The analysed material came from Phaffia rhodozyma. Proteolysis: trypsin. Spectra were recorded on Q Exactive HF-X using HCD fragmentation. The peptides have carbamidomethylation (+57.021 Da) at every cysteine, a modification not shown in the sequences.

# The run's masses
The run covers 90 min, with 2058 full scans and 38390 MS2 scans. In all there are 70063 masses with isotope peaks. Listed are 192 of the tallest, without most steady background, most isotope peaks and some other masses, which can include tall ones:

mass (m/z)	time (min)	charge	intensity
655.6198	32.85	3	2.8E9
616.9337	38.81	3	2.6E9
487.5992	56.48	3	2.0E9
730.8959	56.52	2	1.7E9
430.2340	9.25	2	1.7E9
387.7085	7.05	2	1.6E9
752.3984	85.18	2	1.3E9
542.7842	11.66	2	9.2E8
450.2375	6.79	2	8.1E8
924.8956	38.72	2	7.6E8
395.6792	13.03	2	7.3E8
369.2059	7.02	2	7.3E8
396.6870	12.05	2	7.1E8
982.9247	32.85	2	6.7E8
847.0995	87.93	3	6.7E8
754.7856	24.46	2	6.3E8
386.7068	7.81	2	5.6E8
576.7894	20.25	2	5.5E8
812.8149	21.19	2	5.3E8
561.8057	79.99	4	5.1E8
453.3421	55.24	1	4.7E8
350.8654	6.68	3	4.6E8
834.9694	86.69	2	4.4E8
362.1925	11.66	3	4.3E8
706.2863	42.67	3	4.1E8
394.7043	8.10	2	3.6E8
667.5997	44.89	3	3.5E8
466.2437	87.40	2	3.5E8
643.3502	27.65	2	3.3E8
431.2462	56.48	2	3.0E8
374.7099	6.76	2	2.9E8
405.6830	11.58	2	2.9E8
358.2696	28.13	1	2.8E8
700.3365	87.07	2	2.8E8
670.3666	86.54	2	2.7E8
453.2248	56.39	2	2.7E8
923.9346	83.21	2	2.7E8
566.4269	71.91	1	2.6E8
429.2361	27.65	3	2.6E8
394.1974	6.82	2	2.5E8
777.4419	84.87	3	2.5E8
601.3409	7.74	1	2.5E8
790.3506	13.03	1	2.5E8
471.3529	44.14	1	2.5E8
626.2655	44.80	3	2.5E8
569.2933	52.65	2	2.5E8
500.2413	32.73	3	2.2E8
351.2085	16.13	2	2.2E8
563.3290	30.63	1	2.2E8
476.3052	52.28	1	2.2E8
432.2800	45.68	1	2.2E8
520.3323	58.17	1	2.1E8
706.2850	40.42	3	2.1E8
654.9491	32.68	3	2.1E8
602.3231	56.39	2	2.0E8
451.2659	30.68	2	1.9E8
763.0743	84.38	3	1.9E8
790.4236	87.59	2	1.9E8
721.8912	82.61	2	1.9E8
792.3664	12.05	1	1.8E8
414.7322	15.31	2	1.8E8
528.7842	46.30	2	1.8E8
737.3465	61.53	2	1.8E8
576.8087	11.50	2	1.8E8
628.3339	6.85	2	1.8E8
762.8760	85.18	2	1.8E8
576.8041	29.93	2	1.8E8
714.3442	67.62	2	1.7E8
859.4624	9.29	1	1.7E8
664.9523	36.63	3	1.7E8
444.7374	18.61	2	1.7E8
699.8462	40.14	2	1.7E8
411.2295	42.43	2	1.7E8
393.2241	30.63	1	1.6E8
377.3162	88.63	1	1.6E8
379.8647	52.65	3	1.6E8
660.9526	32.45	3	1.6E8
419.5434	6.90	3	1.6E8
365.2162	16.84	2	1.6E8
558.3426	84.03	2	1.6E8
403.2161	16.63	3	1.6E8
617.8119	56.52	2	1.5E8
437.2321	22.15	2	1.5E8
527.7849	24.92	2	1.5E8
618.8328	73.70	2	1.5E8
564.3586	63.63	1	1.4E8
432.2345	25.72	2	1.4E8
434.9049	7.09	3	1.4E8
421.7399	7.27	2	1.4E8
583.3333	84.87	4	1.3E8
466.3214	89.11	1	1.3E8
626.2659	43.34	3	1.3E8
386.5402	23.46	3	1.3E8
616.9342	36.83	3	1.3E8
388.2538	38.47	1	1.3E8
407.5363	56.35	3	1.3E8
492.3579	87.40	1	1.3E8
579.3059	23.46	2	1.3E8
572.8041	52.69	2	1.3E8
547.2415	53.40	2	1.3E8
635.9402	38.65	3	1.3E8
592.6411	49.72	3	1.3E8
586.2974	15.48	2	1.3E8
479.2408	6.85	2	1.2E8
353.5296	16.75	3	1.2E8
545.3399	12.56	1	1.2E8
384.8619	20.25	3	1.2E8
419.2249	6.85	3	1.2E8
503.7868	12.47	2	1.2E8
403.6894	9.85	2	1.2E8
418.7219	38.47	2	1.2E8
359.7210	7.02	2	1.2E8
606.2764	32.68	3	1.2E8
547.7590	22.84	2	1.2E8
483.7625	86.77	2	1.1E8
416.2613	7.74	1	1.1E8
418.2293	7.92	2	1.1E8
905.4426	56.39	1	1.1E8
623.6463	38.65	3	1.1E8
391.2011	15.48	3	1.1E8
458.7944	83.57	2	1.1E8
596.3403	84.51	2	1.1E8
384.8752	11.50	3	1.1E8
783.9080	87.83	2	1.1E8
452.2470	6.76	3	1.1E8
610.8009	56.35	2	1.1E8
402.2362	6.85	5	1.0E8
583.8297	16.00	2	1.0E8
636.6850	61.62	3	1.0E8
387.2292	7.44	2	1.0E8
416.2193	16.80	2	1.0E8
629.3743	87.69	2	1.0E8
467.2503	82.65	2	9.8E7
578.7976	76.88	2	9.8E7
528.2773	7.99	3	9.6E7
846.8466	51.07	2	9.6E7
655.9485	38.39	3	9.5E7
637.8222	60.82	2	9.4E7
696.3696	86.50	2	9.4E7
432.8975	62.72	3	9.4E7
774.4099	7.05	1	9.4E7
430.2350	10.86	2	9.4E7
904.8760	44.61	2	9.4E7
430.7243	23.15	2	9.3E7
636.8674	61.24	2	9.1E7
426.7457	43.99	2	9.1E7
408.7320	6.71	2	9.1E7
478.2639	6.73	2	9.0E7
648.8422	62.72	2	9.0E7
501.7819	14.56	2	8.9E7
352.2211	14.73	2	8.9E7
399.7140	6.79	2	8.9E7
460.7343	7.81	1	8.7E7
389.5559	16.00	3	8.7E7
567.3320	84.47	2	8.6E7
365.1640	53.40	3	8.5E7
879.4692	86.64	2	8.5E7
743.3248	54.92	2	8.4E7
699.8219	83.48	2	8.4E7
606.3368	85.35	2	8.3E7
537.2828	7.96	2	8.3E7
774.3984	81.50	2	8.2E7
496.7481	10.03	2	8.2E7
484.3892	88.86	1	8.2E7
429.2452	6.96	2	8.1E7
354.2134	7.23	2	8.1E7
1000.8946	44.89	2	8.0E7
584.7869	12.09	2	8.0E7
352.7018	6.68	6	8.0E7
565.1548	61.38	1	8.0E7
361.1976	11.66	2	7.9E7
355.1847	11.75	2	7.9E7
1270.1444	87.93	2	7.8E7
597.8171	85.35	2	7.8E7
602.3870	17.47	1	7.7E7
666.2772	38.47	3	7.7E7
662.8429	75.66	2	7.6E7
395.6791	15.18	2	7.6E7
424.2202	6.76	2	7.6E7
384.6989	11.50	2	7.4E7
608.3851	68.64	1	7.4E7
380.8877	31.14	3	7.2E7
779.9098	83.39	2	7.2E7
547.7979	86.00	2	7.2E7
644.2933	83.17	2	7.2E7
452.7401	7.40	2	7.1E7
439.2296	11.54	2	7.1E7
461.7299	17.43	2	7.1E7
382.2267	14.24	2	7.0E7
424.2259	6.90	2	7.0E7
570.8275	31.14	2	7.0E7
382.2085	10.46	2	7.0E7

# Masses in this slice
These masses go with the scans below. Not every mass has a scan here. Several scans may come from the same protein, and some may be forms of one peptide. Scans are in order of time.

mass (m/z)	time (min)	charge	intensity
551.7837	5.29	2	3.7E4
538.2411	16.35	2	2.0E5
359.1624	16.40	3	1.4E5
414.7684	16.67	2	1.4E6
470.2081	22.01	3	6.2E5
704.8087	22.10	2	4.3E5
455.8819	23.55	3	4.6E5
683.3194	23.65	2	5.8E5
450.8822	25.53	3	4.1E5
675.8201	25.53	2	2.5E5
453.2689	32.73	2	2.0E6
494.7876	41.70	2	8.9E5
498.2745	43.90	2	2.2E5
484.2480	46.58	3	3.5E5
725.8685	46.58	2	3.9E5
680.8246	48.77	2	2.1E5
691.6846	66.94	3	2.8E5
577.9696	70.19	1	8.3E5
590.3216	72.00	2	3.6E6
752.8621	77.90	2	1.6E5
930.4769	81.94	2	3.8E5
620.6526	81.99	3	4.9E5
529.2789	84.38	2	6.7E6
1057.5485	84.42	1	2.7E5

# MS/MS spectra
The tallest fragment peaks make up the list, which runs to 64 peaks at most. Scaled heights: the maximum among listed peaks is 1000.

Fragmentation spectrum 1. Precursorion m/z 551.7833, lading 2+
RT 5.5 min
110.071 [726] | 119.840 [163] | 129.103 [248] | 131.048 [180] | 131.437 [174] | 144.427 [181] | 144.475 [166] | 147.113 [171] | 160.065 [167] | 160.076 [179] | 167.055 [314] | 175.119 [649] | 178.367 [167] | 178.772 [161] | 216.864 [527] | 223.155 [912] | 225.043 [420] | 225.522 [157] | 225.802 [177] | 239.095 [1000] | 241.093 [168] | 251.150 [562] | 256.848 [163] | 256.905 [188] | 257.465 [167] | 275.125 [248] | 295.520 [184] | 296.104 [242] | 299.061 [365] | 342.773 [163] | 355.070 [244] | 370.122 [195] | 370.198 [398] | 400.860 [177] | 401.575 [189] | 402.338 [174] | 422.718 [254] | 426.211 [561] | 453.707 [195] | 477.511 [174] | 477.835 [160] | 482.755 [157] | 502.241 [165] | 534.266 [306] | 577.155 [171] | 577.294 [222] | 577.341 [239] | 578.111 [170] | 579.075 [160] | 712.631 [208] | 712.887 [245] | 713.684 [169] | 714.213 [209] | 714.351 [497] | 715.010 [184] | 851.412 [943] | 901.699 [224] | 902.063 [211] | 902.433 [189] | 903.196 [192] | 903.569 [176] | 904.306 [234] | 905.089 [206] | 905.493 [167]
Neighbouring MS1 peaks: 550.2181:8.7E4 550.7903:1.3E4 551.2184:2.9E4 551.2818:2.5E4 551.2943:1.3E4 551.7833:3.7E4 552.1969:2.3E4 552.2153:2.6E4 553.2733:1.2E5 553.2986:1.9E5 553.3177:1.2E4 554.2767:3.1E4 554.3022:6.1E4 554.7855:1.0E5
Top candidate: unidentified

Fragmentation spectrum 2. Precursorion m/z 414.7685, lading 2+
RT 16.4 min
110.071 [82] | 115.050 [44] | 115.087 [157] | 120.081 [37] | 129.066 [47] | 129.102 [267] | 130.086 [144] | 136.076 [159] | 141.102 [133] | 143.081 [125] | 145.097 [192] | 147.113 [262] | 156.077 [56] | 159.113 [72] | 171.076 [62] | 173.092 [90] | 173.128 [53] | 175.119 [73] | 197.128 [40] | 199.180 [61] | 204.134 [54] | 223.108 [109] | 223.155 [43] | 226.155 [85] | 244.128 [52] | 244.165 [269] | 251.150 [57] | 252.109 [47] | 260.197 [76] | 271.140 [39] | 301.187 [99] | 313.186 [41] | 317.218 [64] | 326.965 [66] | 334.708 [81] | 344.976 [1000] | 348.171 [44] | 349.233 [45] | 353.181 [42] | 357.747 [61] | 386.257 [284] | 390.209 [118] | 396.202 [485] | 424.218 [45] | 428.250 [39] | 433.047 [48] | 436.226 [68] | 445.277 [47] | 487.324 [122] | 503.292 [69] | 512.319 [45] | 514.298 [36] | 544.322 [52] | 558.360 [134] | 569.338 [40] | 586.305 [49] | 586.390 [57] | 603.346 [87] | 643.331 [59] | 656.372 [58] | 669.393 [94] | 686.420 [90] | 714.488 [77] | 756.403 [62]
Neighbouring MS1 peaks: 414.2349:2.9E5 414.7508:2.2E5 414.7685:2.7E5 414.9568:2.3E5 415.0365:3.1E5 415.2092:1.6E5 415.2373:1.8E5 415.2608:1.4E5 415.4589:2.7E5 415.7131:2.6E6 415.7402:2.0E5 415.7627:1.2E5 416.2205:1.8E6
Top candidate: IKAAAGGLK (prob. 0.65) / another sequence or form (prob. 0.35)
What each peak is:
129.102,y1-18
130.086,y1-17
147.113,y1
260.197,y2
317.218,y3
428.250,y5-17
445.277,y5
512.319,b6
569.338,b7

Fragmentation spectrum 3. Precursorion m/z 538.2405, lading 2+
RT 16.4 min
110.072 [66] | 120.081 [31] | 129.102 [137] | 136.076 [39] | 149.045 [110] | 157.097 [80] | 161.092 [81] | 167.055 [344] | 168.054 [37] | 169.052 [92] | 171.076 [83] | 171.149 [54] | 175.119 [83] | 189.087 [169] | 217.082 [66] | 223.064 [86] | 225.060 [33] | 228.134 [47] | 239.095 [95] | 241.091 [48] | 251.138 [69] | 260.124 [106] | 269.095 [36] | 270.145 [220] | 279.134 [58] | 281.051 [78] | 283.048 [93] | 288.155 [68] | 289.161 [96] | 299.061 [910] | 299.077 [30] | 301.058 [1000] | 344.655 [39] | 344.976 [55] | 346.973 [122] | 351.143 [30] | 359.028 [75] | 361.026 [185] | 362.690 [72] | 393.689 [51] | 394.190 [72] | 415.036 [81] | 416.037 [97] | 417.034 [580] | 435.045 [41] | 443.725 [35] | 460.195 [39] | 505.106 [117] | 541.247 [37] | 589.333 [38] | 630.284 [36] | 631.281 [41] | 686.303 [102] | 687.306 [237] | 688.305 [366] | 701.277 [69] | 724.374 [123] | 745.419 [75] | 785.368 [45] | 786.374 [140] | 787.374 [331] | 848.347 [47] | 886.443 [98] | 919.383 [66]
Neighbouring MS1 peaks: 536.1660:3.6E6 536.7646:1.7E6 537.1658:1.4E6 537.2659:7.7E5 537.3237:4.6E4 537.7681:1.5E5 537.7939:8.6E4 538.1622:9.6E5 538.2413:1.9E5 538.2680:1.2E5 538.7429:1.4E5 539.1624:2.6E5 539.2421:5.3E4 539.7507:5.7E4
Top candidate: GVAFCHDNR (prob. 0.90)
What each peak is:
110.072,imm H
120.081,imm F
129.102,a2
157.097,b2
175.119,y1
228.134,b3
289.161,y2
351.143,y5^2+
460.195,y7^2+
541.247,y4
701.277,y5
848.347,y6
919.383,y7

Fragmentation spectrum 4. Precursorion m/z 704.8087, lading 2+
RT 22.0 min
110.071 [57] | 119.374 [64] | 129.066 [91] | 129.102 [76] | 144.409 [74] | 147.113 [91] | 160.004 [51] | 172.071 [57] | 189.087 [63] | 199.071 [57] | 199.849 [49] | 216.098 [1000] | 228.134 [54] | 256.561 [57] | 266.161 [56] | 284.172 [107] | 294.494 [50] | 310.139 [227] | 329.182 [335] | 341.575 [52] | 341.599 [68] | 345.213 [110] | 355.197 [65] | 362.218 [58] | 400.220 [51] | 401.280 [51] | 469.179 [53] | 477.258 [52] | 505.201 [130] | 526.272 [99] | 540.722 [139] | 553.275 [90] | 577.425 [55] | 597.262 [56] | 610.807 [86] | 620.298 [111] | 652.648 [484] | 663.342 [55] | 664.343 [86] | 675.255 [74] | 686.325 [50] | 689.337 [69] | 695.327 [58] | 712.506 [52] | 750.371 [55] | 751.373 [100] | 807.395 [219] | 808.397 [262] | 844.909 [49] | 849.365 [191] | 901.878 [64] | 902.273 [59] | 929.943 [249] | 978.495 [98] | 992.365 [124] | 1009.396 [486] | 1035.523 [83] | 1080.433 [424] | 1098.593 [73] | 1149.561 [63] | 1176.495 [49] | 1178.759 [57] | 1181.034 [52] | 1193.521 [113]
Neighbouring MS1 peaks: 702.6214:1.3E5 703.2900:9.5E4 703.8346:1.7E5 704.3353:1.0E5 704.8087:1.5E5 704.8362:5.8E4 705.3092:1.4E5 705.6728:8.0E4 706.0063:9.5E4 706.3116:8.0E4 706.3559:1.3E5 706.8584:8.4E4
Top candidate: TNLACCYNQHK (prob. 0.99)
What each peak is:
110.071,imm H
129.102,y1-18
147.113,y1
199.071,b2-17
216.098,b2
228.134,internal NL
266.161,y2-18
284.172,y2
329.182,b3
400.220,b4
505.201,y7^2+
526.272,y4
540.722,y8^2+
597.262,y9^2+
689.337,y5
849.365,y6
992.365,y7-17
1009.396,y7
1080.433,y8
1176.495,y9-17
1193.521,y9

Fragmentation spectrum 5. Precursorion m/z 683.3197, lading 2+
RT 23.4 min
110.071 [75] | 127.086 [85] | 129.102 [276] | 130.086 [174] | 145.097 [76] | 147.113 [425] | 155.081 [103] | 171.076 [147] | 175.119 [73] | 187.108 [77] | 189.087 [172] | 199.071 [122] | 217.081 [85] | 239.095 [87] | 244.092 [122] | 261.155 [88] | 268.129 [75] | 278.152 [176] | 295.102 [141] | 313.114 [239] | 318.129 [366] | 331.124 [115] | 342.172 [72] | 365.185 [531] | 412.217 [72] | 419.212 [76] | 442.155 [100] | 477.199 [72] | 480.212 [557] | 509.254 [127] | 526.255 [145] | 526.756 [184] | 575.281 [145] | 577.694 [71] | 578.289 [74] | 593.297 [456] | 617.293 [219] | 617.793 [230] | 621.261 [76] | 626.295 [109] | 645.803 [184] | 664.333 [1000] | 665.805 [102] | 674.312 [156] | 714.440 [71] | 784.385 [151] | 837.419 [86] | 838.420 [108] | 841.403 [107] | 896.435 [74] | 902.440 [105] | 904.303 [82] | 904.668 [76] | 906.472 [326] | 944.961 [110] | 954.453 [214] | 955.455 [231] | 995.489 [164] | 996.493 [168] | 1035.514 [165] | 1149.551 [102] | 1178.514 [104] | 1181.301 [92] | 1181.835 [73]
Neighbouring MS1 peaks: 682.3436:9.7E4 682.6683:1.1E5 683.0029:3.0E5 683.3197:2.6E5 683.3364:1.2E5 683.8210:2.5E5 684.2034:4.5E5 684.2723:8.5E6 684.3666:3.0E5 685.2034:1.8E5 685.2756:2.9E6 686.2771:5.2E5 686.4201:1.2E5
Top candidate: ESNEK(gg)ALDSMK (prob. 0.99)
What each peak is:
129.102,y1-18
130.086,y1-17
147.113,y1
189.087,a2
199.071,b2-18
217.081,b2
244.092,internal NE
278.152,y2
313.114,b3-18
331.124,b3
365.185,y3
442.155,b4-18
480.212,y4
509.254,y8-18^2+
575.281,y9^2+
593.297,y5
664.333,y6
674.312,prec-18^2+
906.472,y7
1035.514,y8
1149.551,y9

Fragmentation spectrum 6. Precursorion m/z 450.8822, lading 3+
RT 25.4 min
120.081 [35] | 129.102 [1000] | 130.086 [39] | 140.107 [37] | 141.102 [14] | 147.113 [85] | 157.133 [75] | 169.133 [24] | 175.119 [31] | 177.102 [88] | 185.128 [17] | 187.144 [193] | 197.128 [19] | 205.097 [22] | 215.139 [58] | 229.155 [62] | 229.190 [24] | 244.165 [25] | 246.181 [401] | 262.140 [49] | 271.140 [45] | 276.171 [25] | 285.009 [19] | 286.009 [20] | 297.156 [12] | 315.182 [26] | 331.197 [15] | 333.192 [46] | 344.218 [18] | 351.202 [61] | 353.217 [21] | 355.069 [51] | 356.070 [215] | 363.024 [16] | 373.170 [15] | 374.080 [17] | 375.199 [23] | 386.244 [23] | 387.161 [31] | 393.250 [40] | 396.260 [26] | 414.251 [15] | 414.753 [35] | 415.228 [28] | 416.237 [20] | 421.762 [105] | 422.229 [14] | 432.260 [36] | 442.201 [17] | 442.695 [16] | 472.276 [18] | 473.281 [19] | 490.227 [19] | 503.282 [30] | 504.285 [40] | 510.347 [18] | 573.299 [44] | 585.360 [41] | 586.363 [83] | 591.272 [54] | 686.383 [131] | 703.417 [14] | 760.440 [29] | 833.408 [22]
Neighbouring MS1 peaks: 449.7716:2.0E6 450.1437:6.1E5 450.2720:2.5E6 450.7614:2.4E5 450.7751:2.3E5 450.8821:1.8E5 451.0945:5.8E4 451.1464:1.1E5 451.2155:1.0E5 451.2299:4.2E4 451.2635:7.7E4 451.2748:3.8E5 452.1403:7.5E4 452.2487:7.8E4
Top candidate: ALDSMK(gg)TDAER (prob. 0.90)
What each peak is:
157.133,a2
175.119,y1
185.128,b2
375.199,y3
490.227,y4
591.272,y5
833.408,y6

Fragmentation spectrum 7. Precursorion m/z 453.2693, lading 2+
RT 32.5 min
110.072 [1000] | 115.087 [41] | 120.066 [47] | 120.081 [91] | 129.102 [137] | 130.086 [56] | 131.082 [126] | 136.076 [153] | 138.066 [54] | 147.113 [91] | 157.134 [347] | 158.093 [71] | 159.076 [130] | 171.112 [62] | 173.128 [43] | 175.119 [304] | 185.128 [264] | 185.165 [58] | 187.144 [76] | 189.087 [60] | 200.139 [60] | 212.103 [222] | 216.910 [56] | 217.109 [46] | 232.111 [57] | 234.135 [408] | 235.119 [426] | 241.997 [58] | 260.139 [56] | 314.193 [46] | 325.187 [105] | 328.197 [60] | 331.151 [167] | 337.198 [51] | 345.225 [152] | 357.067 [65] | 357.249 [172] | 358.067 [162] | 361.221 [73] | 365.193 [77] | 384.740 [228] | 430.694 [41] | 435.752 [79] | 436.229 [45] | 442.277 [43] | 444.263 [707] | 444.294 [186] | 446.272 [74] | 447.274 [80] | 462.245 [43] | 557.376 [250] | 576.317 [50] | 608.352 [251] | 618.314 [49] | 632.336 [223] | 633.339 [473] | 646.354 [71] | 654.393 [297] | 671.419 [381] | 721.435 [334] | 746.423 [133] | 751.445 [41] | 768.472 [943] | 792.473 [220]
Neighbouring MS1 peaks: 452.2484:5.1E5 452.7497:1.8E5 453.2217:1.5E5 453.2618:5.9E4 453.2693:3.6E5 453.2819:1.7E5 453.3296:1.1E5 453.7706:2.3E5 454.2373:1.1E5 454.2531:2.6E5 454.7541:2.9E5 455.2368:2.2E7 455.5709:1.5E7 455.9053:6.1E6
Top candidate: HPNIVGLR (prob. 0.99)
What each peak is:
110.072,imm H
158.093,y1-17
171.112,internal GL
175.119,y1
212.103,internal PN
217.109,b2-18
235.119,b2
325.187,internal PNI
328.197,y3-17
331.151,b3-18
345.225,y3
384.740,y7^2+
444.263,prec-18^2+
444.294,y4
462.245,b4
557.376,y5
654.393,y6-17
671.419,y6
751.445,y7-17
768.472,y7

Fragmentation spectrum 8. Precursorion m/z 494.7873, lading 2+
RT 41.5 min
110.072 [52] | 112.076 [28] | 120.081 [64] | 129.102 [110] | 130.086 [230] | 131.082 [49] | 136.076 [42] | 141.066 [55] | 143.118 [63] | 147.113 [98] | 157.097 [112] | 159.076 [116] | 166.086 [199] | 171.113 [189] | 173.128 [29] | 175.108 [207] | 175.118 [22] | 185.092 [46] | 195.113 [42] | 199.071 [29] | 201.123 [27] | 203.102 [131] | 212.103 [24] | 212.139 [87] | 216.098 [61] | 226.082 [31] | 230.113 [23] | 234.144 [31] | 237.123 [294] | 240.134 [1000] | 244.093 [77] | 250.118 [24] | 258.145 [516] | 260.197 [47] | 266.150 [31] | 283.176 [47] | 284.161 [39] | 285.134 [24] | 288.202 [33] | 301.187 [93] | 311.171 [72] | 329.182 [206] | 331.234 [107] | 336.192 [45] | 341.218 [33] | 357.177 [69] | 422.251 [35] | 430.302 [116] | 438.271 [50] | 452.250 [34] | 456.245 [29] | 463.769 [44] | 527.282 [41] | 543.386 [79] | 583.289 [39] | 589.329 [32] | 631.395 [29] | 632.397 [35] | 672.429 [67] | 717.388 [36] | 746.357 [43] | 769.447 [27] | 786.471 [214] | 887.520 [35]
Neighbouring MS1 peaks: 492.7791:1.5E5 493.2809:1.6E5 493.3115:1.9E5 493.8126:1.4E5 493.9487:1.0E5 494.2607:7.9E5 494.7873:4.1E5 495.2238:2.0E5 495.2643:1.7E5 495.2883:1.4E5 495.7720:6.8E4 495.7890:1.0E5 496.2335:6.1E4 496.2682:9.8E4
Top candidate: TTNEIVALK (prob. 0.99)
What each peak is:
129.102,y1-18
130.086,y1-17
147.113,y1
175.108,a2
185.092,b2-18
203.102,b2
260.197,y2
331.234,y3
357.177,internal NEI
430.302,y4
456.245,internal NEIV
543.386,y5
672.429,y6
769.447,y7-17
786.471,y7
887.520,y8

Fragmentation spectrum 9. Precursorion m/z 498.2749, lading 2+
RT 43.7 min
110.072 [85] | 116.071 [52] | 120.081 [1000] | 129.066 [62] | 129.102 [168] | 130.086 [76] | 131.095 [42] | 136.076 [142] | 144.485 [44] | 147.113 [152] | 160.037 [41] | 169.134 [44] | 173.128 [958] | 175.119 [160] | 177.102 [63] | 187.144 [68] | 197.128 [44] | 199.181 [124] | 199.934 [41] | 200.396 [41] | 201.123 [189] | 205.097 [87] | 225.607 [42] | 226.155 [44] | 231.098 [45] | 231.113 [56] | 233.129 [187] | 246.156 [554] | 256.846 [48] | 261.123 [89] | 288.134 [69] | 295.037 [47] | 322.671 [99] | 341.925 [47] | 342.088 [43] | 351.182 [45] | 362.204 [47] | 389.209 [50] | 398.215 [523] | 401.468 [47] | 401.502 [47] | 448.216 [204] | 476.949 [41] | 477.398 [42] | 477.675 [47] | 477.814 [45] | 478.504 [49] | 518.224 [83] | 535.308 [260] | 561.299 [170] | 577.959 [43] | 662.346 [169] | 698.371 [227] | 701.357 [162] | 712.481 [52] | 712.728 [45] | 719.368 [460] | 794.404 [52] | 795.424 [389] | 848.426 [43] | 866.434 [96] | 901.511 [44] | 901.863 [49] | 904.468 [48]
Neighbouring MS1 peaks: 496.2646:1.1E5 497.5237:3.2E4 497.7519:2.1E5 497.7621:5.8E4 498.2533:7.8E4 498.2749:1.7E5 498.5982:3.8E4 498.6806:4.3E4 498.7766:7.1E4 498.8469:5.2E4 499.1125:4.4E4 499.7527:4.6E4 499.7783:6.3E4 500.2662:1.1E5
Top candidate: SLPYSSTIK (prob. 0.80) / another sequence or form (prob. 0.20)
What each peak is:
129.102,y1-18
130.086,y1-17
136.076,imm Y
147.113,y1
173.128,a2
201.123,b2
389.209,y7-18^2+
398.215,y7^2+
535.308,y5
698.371,y6
795.424,y7

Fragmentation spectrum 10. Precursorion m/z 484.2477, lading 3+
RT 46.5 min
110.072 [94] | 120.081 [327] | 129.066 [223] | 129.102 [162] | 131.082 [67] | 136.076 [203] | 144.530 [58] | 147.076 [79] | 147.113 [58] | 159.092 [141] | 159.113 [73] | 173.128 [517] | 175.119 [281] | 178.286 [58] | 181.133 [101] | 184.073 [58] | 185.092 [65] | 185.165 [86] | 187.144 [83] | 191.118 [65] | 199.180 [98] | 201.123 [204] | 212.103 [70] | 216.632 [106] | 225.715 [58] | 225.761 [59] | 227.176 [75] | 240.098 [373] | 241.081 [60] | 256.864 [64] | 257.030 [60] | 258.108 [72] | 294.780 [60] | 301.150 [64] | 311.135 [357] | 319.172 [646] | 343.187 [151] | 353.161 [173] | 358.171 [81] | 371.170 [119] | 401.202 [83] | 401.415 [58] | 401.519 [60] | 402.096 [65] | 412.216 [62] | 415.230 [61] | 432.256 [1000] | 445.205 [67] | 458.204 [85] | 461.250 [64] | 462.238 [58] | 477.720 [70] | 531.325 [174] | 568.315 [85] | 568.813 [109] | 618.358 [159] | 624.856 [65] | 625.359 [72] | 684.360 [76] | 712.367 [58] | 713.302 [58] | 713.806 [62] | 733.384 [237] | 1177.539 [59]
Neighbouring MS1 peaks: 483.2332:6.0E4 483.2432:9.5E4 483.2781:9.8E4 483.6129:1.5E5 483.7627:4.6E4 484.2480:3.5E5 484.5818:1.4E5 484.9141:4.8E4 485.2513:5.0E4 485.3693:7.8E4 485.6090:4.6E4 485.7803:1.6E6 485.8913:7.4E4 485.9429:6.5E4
Top candidate: EQAFK(gg)DSVLGSR (prob. 0.99)
What each peak is:
120.081,imm F
175.119,y1
216.632,y4^2+
240.098,b2-18
241.081,b2-17
258.108,b2
301.150,a3
311.135,b3-18
319.172,y3
358.171,internal K(gg)D
415.230,y4-17
432.256,y4
445.205,internal K(gg)DS
458.204,b4-18
461.250,internal AFK(gg)
531.325,y5
618.358,y6
733.384,y7

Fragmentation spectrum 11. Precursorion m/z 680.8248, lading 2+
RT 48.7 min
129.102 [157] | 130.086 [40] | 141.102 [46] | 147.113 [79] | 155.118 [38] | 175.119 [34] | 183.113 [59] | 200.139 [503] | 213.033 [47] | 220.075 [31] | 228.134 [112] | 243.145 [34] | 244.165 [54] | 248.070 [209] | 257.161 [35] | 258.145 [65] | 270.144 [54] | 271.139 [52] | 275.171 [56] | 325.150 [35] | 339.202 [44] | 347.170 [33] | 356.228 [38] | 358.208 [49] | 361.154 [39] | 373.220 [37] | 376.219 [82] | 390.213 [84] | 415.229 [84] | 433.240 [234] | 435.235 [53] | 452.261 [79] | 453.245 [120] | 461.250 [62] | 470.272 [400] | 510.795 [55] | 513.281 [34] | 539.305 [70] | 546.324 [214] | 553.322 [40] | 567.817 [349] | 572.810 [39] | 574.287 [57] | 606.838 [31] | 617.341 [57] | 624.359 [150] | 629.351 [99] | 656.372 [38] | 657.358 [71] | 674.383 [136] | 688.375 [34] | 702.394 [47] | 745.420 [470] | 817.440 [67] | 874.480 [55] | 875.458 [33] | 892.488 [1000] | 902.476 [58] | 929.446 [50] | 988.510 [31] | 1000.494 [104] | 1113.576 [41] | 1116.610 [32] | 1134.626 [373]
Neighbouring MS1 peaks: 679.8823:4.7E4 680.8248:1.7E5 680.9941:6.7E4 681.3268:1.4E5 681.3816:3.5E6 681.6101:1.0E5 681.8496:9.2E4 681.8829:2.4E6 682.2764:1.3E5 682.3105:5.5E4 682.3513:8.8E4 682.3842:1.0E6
Top candidate: SCIADVEEVNPK (prob. 0.90)
What each peak is:
129.102,y1-18
130.086,y1-17
147.113,y1
220.075,a2
244.165,y2
248.070,b2
358.208,y3
361.154,b3
1000.494,y9
1113.576,y10

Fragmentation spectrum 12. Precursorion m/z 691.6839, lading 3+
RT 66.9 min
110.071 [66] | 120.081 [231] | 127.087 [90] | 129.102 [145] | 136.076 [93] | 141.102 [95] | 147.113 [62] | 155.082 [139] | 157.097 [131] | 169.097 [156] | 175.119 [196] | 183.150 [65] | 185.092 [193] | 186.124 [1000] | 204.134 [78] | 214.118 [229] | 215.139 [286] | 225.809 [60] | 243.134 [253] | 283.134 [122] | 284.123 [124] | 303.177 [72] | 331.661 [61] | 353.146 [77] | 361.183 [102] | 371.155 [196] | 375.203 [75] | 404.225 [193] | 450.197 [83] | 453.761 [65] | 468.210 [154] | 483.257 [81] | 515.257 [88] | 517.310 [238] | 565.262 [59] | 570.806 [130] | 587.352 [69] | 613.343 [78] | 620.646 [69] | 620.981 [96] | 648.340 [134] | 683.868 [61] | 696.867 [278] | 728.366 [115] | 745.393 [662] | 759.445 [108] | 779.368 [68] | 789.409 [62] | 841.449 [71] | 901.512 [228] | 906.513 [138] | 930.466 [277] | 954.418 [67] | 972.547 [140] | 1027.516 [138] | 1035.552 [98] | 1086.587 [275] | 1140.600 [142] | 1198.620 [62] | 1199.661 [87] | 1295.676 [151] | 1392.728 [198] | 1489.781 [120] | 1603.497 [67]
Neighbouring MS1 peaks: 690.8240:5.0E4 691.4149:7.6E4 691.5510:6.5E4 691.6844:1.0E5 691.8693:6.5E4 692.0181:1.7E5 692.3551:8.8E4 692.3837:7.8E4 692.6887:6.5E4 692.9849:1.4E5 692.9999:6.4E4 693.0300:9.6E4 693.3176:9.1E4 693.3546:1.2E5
Top candidate: NVPGESPPPYEFK(gg)ITQR (prob. 0.99)
What each peak is:
120.081,imm F
127.087,internal PG-28
136.076,imm Y
155.082,internal PG
157.097,internal SP-28
175.119,y1
185.092,internal SP
186.124,a2
214.118,b2
215.139,internal IT
284.123,internal PGE
303.177,y2
371.155,internal PGES
404.225,y3
453.761,y6^2+
468.210,internal PGESP
517.310,y4
565.262,internal PGESPP
620.646,y15^3+
620.981,y15^3+ M+1
648.340,y9^2+
696.867,y10^2+
745.393,y11^2+
759.445,y5
779.368,internal PYEFK(gg)
906.513,y6
930.466,y15^2+
1035.552,y7
1198.620,y8
1295.676,y9
1392.728,y10
1489.781,y11

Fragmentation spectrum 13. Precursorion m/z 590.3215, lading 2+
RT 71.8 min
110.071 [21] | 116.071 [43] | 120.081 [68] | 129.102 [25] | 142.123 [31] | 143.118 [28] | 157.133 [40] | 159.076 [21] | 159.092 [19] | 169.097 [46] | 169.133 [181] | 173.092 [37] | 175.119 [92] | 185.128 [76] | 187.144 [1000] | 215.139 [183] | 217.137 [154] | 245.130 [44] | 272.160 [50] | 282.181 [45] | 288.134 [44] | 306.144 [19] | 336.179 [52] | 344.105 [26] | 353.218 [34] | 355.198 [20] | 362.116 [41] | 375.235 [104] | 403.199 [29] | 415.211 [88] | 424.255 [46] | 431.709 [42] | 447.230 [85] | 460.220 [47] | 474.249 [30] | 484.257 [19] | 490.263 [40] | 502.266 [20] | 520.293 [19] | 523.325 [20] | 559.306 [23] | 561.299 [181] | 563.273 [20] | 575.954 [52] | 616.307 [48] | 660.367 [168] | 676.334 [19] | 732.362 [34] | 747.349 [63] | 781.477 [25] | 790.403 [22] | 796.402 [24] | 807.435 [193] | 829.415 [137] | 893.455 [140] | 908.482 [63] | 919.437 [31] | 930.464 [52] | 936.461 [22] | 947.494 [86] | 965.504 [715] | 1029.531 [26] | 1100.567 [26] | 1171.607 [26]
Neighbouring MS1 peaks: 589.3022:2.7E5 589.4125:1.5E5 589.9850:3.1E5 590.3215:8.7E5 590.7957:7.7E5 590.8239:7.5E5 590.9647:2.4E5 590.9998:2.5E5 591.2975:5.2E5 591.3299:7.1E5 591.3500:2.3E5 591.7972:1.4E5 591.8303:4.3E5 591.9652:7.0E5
Top candidate: TIGTFVADTVR (prob. 0.99)
What each peak is:
120.081,imm F
159.076,internal GT
175.119,y1
187.144,a2
215.139,b2
272.160,b3
288.134,internal GTF-18
306.144,internal GTF
355.198,b4-18
375.235,y3
474.249,y9-18^2+
490.263,y4
502.266,b5-18
561.299,y5
660.367,y6
790.403,y7-17
807.435,y7
908.482,y8
947.494,y9-18
965.504,y9

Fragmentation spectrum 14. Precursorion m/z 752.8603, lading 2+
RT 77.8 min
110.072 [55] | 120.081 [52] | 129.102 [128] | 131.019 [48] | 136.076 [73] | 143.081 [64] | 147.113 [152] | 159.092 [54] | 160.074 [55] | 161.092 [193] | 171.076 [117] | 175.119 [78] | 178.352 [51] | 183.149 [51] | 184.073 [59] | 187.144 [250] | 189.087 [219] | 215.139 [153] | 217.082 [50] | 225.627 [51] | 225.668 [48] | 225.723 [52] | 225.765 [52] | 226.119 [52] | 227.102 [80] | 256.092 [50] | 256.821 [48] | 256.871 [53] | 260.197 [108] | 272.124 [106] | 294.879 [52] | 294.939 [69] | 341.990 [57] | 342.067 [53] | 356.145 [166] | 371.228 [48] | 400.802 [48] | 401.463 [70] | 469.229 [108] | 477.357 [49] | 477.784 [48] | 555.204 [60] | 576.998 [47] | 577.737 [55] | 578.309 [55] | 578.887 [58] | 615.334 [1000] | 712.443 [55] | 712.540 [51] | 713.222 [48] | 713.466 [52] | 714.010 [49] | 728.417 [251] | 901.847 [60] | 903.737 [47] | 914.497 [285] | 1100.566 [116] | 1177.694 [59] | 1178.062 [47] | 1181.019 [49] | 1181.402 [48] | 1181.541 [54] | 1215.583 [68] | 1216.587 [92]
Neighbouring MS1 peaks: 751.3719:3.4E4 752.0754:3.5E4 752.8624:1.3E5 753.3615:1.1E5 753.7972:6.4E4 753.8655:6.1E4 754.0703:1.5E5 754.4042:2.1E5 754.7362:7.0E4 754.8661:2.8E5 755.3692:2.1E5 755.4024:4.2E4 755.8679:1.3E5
Top candidate: TSTDGEWLPEEIK (prob. 0.99)
What each peak is:
129.102,y1-18
147.113,y1
159.092,imm W
161.092,a2
171.076,b2-18
189.087,b2
217.082,internal TD
227.102,internal PE
260.197,y2
272.124,b3-18
356.145,internal PEE
371.228,y3-18
469.229,internal LPEE
615.334,y5
728.417,y6
914.497,y7
1100.566,y9
1215.583,y10
1216.587,y10 M+1

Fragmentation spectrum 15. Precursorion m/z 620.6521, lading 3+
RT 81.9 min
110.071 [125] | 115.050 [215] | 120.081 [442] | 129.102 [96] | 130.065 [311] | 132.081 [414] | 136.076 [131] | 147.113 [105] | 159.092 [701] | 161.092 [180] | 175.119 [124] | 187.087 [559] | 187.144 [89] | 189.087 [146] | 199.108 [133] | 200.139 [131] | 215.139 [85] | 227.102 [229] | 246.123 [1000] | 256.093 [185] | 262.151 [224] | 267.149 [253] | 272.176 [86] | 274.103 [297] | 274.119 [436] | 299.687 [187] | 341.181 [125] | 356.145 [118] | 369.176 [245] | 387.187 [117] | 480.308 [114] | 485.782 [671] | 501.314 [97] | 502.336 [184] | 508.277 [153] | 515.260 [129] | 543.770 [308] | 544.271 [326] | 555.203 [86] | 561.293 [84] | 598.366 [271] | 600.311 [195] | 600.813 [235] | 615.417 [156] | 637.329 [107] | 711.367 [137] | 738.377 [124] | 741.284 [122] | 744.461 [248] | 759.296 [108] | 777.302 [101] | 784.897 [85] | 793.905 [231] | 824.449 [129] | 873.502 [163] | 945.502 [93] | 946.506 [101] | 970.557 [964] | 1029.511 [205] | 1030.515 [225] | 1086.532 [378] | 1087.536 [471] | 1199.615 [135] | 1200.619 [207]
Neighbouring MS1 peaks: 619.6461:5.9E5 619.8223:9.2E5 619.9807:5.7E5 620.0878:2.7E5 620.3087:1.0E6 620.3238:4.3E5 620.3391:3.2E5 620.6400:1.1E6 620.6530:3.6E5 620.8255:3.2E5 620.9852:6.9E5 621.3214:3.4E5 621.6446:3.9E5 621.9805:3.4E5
Relative to scan 14, the neutral mass is about 355.23 Da heavier. Shared peaks include that scan's b2 and y1. Moved by the same mass: that scan's y2 to 615.417 (y4 here), y5 to 970.557 (y7 here).
Top candidate: TSTDGEWLPEEIK(gg)LK (prob. 0.98)
What each peak is:
129.102,y1-18
147.113,y1
159.092,imm W
161.092,a2
189.087,b2
256.093,internal TDG-18
274.103,internal TDG
356.145,internal PEE
485.782,y7^2+
502.336,y3
615.417,y4
711.367,internal PEEIK(gg)
744.461,y5
759.296,b7-18
777.302,b7
824.449,internal PEEIK(gg)L
873.502,y6
970.557,y7

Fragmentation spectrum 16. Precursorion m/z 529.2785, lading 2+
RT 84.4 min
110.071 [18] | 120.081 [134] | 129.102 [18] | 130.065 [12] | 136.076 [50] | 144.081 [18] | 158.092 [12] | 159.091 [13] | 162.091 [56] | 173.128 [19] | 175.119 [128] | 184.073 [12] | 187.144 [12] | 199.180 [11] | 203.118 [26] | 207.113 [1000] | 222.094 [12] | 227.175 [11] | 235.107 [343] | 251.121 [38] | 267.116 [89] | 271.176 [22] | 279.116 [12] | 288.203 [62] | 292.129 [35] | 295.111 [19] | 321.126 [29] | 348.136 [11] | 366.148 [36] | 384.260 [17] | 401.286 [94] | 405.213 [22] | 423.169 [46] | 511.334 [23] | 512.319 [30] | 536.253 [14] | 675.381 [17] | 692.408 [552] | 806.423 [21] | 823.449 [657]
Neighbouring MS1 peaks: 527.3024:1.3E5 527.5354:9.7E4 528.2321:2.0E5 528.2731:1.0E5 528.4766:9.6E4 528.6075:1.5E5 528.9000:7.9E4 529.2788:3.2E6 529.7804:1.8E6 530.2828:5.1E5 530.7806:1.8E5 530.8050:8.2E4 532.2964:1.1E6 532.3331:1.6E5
Top candidate: SFMYQLLR (prob. 0.99)
What each peak is:
120.081,imm F
136.076,imm Y
158.092,y1-17
175.119,y1
199.180,internal LL-28
207.113,a2
227.175,internal LL
235.107,b2
251.121,internal FM-28
267.116,internal MY-28
271.176,y2-17
279.116,internal FM
288.203,y2
292.129,internal YQ
295.111,internal MY
348.136,b3-18
366.148,b3
384.260,y3-17
401.286,y3
405.213,internal YQL
423.169,internal MYQ
511.334,y4-18
512.319,y4-17
536.253,internal MYQL
675.381,y5-17
692.408,y5
806.423,y6-17
823.449,y6

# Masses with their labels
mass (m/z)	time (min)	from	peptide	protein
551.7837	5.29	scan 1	unknown	-
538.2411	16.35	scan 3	GVAFCHDNR	cyclin-dependent kinase (A0A0F7SU88)
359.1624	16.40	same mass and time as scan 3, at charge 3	GVAFCHDNR	cyclin-dependent kinase (A0A0F7SU88)
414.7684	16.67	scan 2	IKAAAGGLK (uncertain)	L-arabinitol 4-dehydrogenase (A0A0F7SVA9), if the peptide is right
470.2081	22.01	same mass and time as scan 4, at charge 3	TNLACCYNQHK	L-arabinitol 4-dehydrogenase (A0A0F7SVA9)
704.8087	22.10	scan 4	TNLACCYNQHK	L-arabinitol 4-dehydrogenase (A0A0F7SVA9)
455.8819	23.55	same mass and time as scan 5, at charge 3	ESNEK(gg)ALDSMK	NAT10
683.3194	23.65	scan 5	ESNEK(gg)ALDSMK	NAT10
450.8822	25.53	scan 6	ALDSMK(gg)TDAER	NAT10
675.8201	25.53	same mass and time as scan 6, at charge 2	ALDSMK(gg)TDAER	NAT10
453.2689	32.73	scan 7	HPNIVGLR	cyclin-dependent kinase (A0A0F7SU88)
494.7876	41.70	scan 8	TTNEIVALK	cyclin-dependent kinase (A0A0F7SU88)
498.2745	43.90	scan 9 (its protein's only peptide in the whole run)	SLPYSSTIK (uncertain)	Uncharacterized protein (A0A0F7SM52), if the peptide is right (rests on one peptide)
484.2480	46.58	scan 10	EQAFK(gg)DSVLGSR	NAT10
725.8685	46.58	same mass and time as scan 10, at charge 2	EQAFK(gg)DSVLGSR	NAT10
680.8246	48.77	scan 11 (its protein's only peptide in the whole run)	SCIADVEEVNPK	Prefoldin alpha subunit (A0A0F7SWW1) (rests on one peptide)
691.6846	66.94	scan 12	NVPGESPPPYEFK(gg)ITQR	NAT10
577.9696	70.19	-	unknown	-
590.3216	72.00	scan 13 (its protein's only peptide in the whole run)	TIGTFVADTVR	Predicted hydrolases of HD superfamily (A0A0F7SG84) (rests on one peptide)
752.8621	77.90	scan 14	TSTDGEWLPEEIK	NAT10
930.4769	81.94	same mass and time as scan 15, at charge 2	TSTDGEWLPEEIK(gg)LK	NAT10
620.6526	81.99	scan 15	TSTDGEWLPEEIK(gg)LK	NAT10
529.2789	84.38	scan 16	SFMYQLLR	cyclin-dependent kinase (A0A0F7SU88)
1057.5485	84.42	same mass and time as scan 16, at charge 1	SFMYQLLR	cyclin-dependent kinase (A0A0F7SU88)

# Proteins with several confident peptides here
- Scans 3, 7, 8 and 16: 4 peptides of cyclin-dependent kinase (A0A0F7SU88, Phaffia rhodozyma). These scans cover residues 24-32, 58-65 and 105-121 of its 344 residues.
- Scans 5, 6, 10, 12, 14 and 15: 6 peptides of Acyl-CoA N acyltransferase GNAT family (NAT10, A0A0F7SLD9, Phaffia rhodozyma). These scans cover residues 36-47, 51-67 and 109-139 of its 251 residues.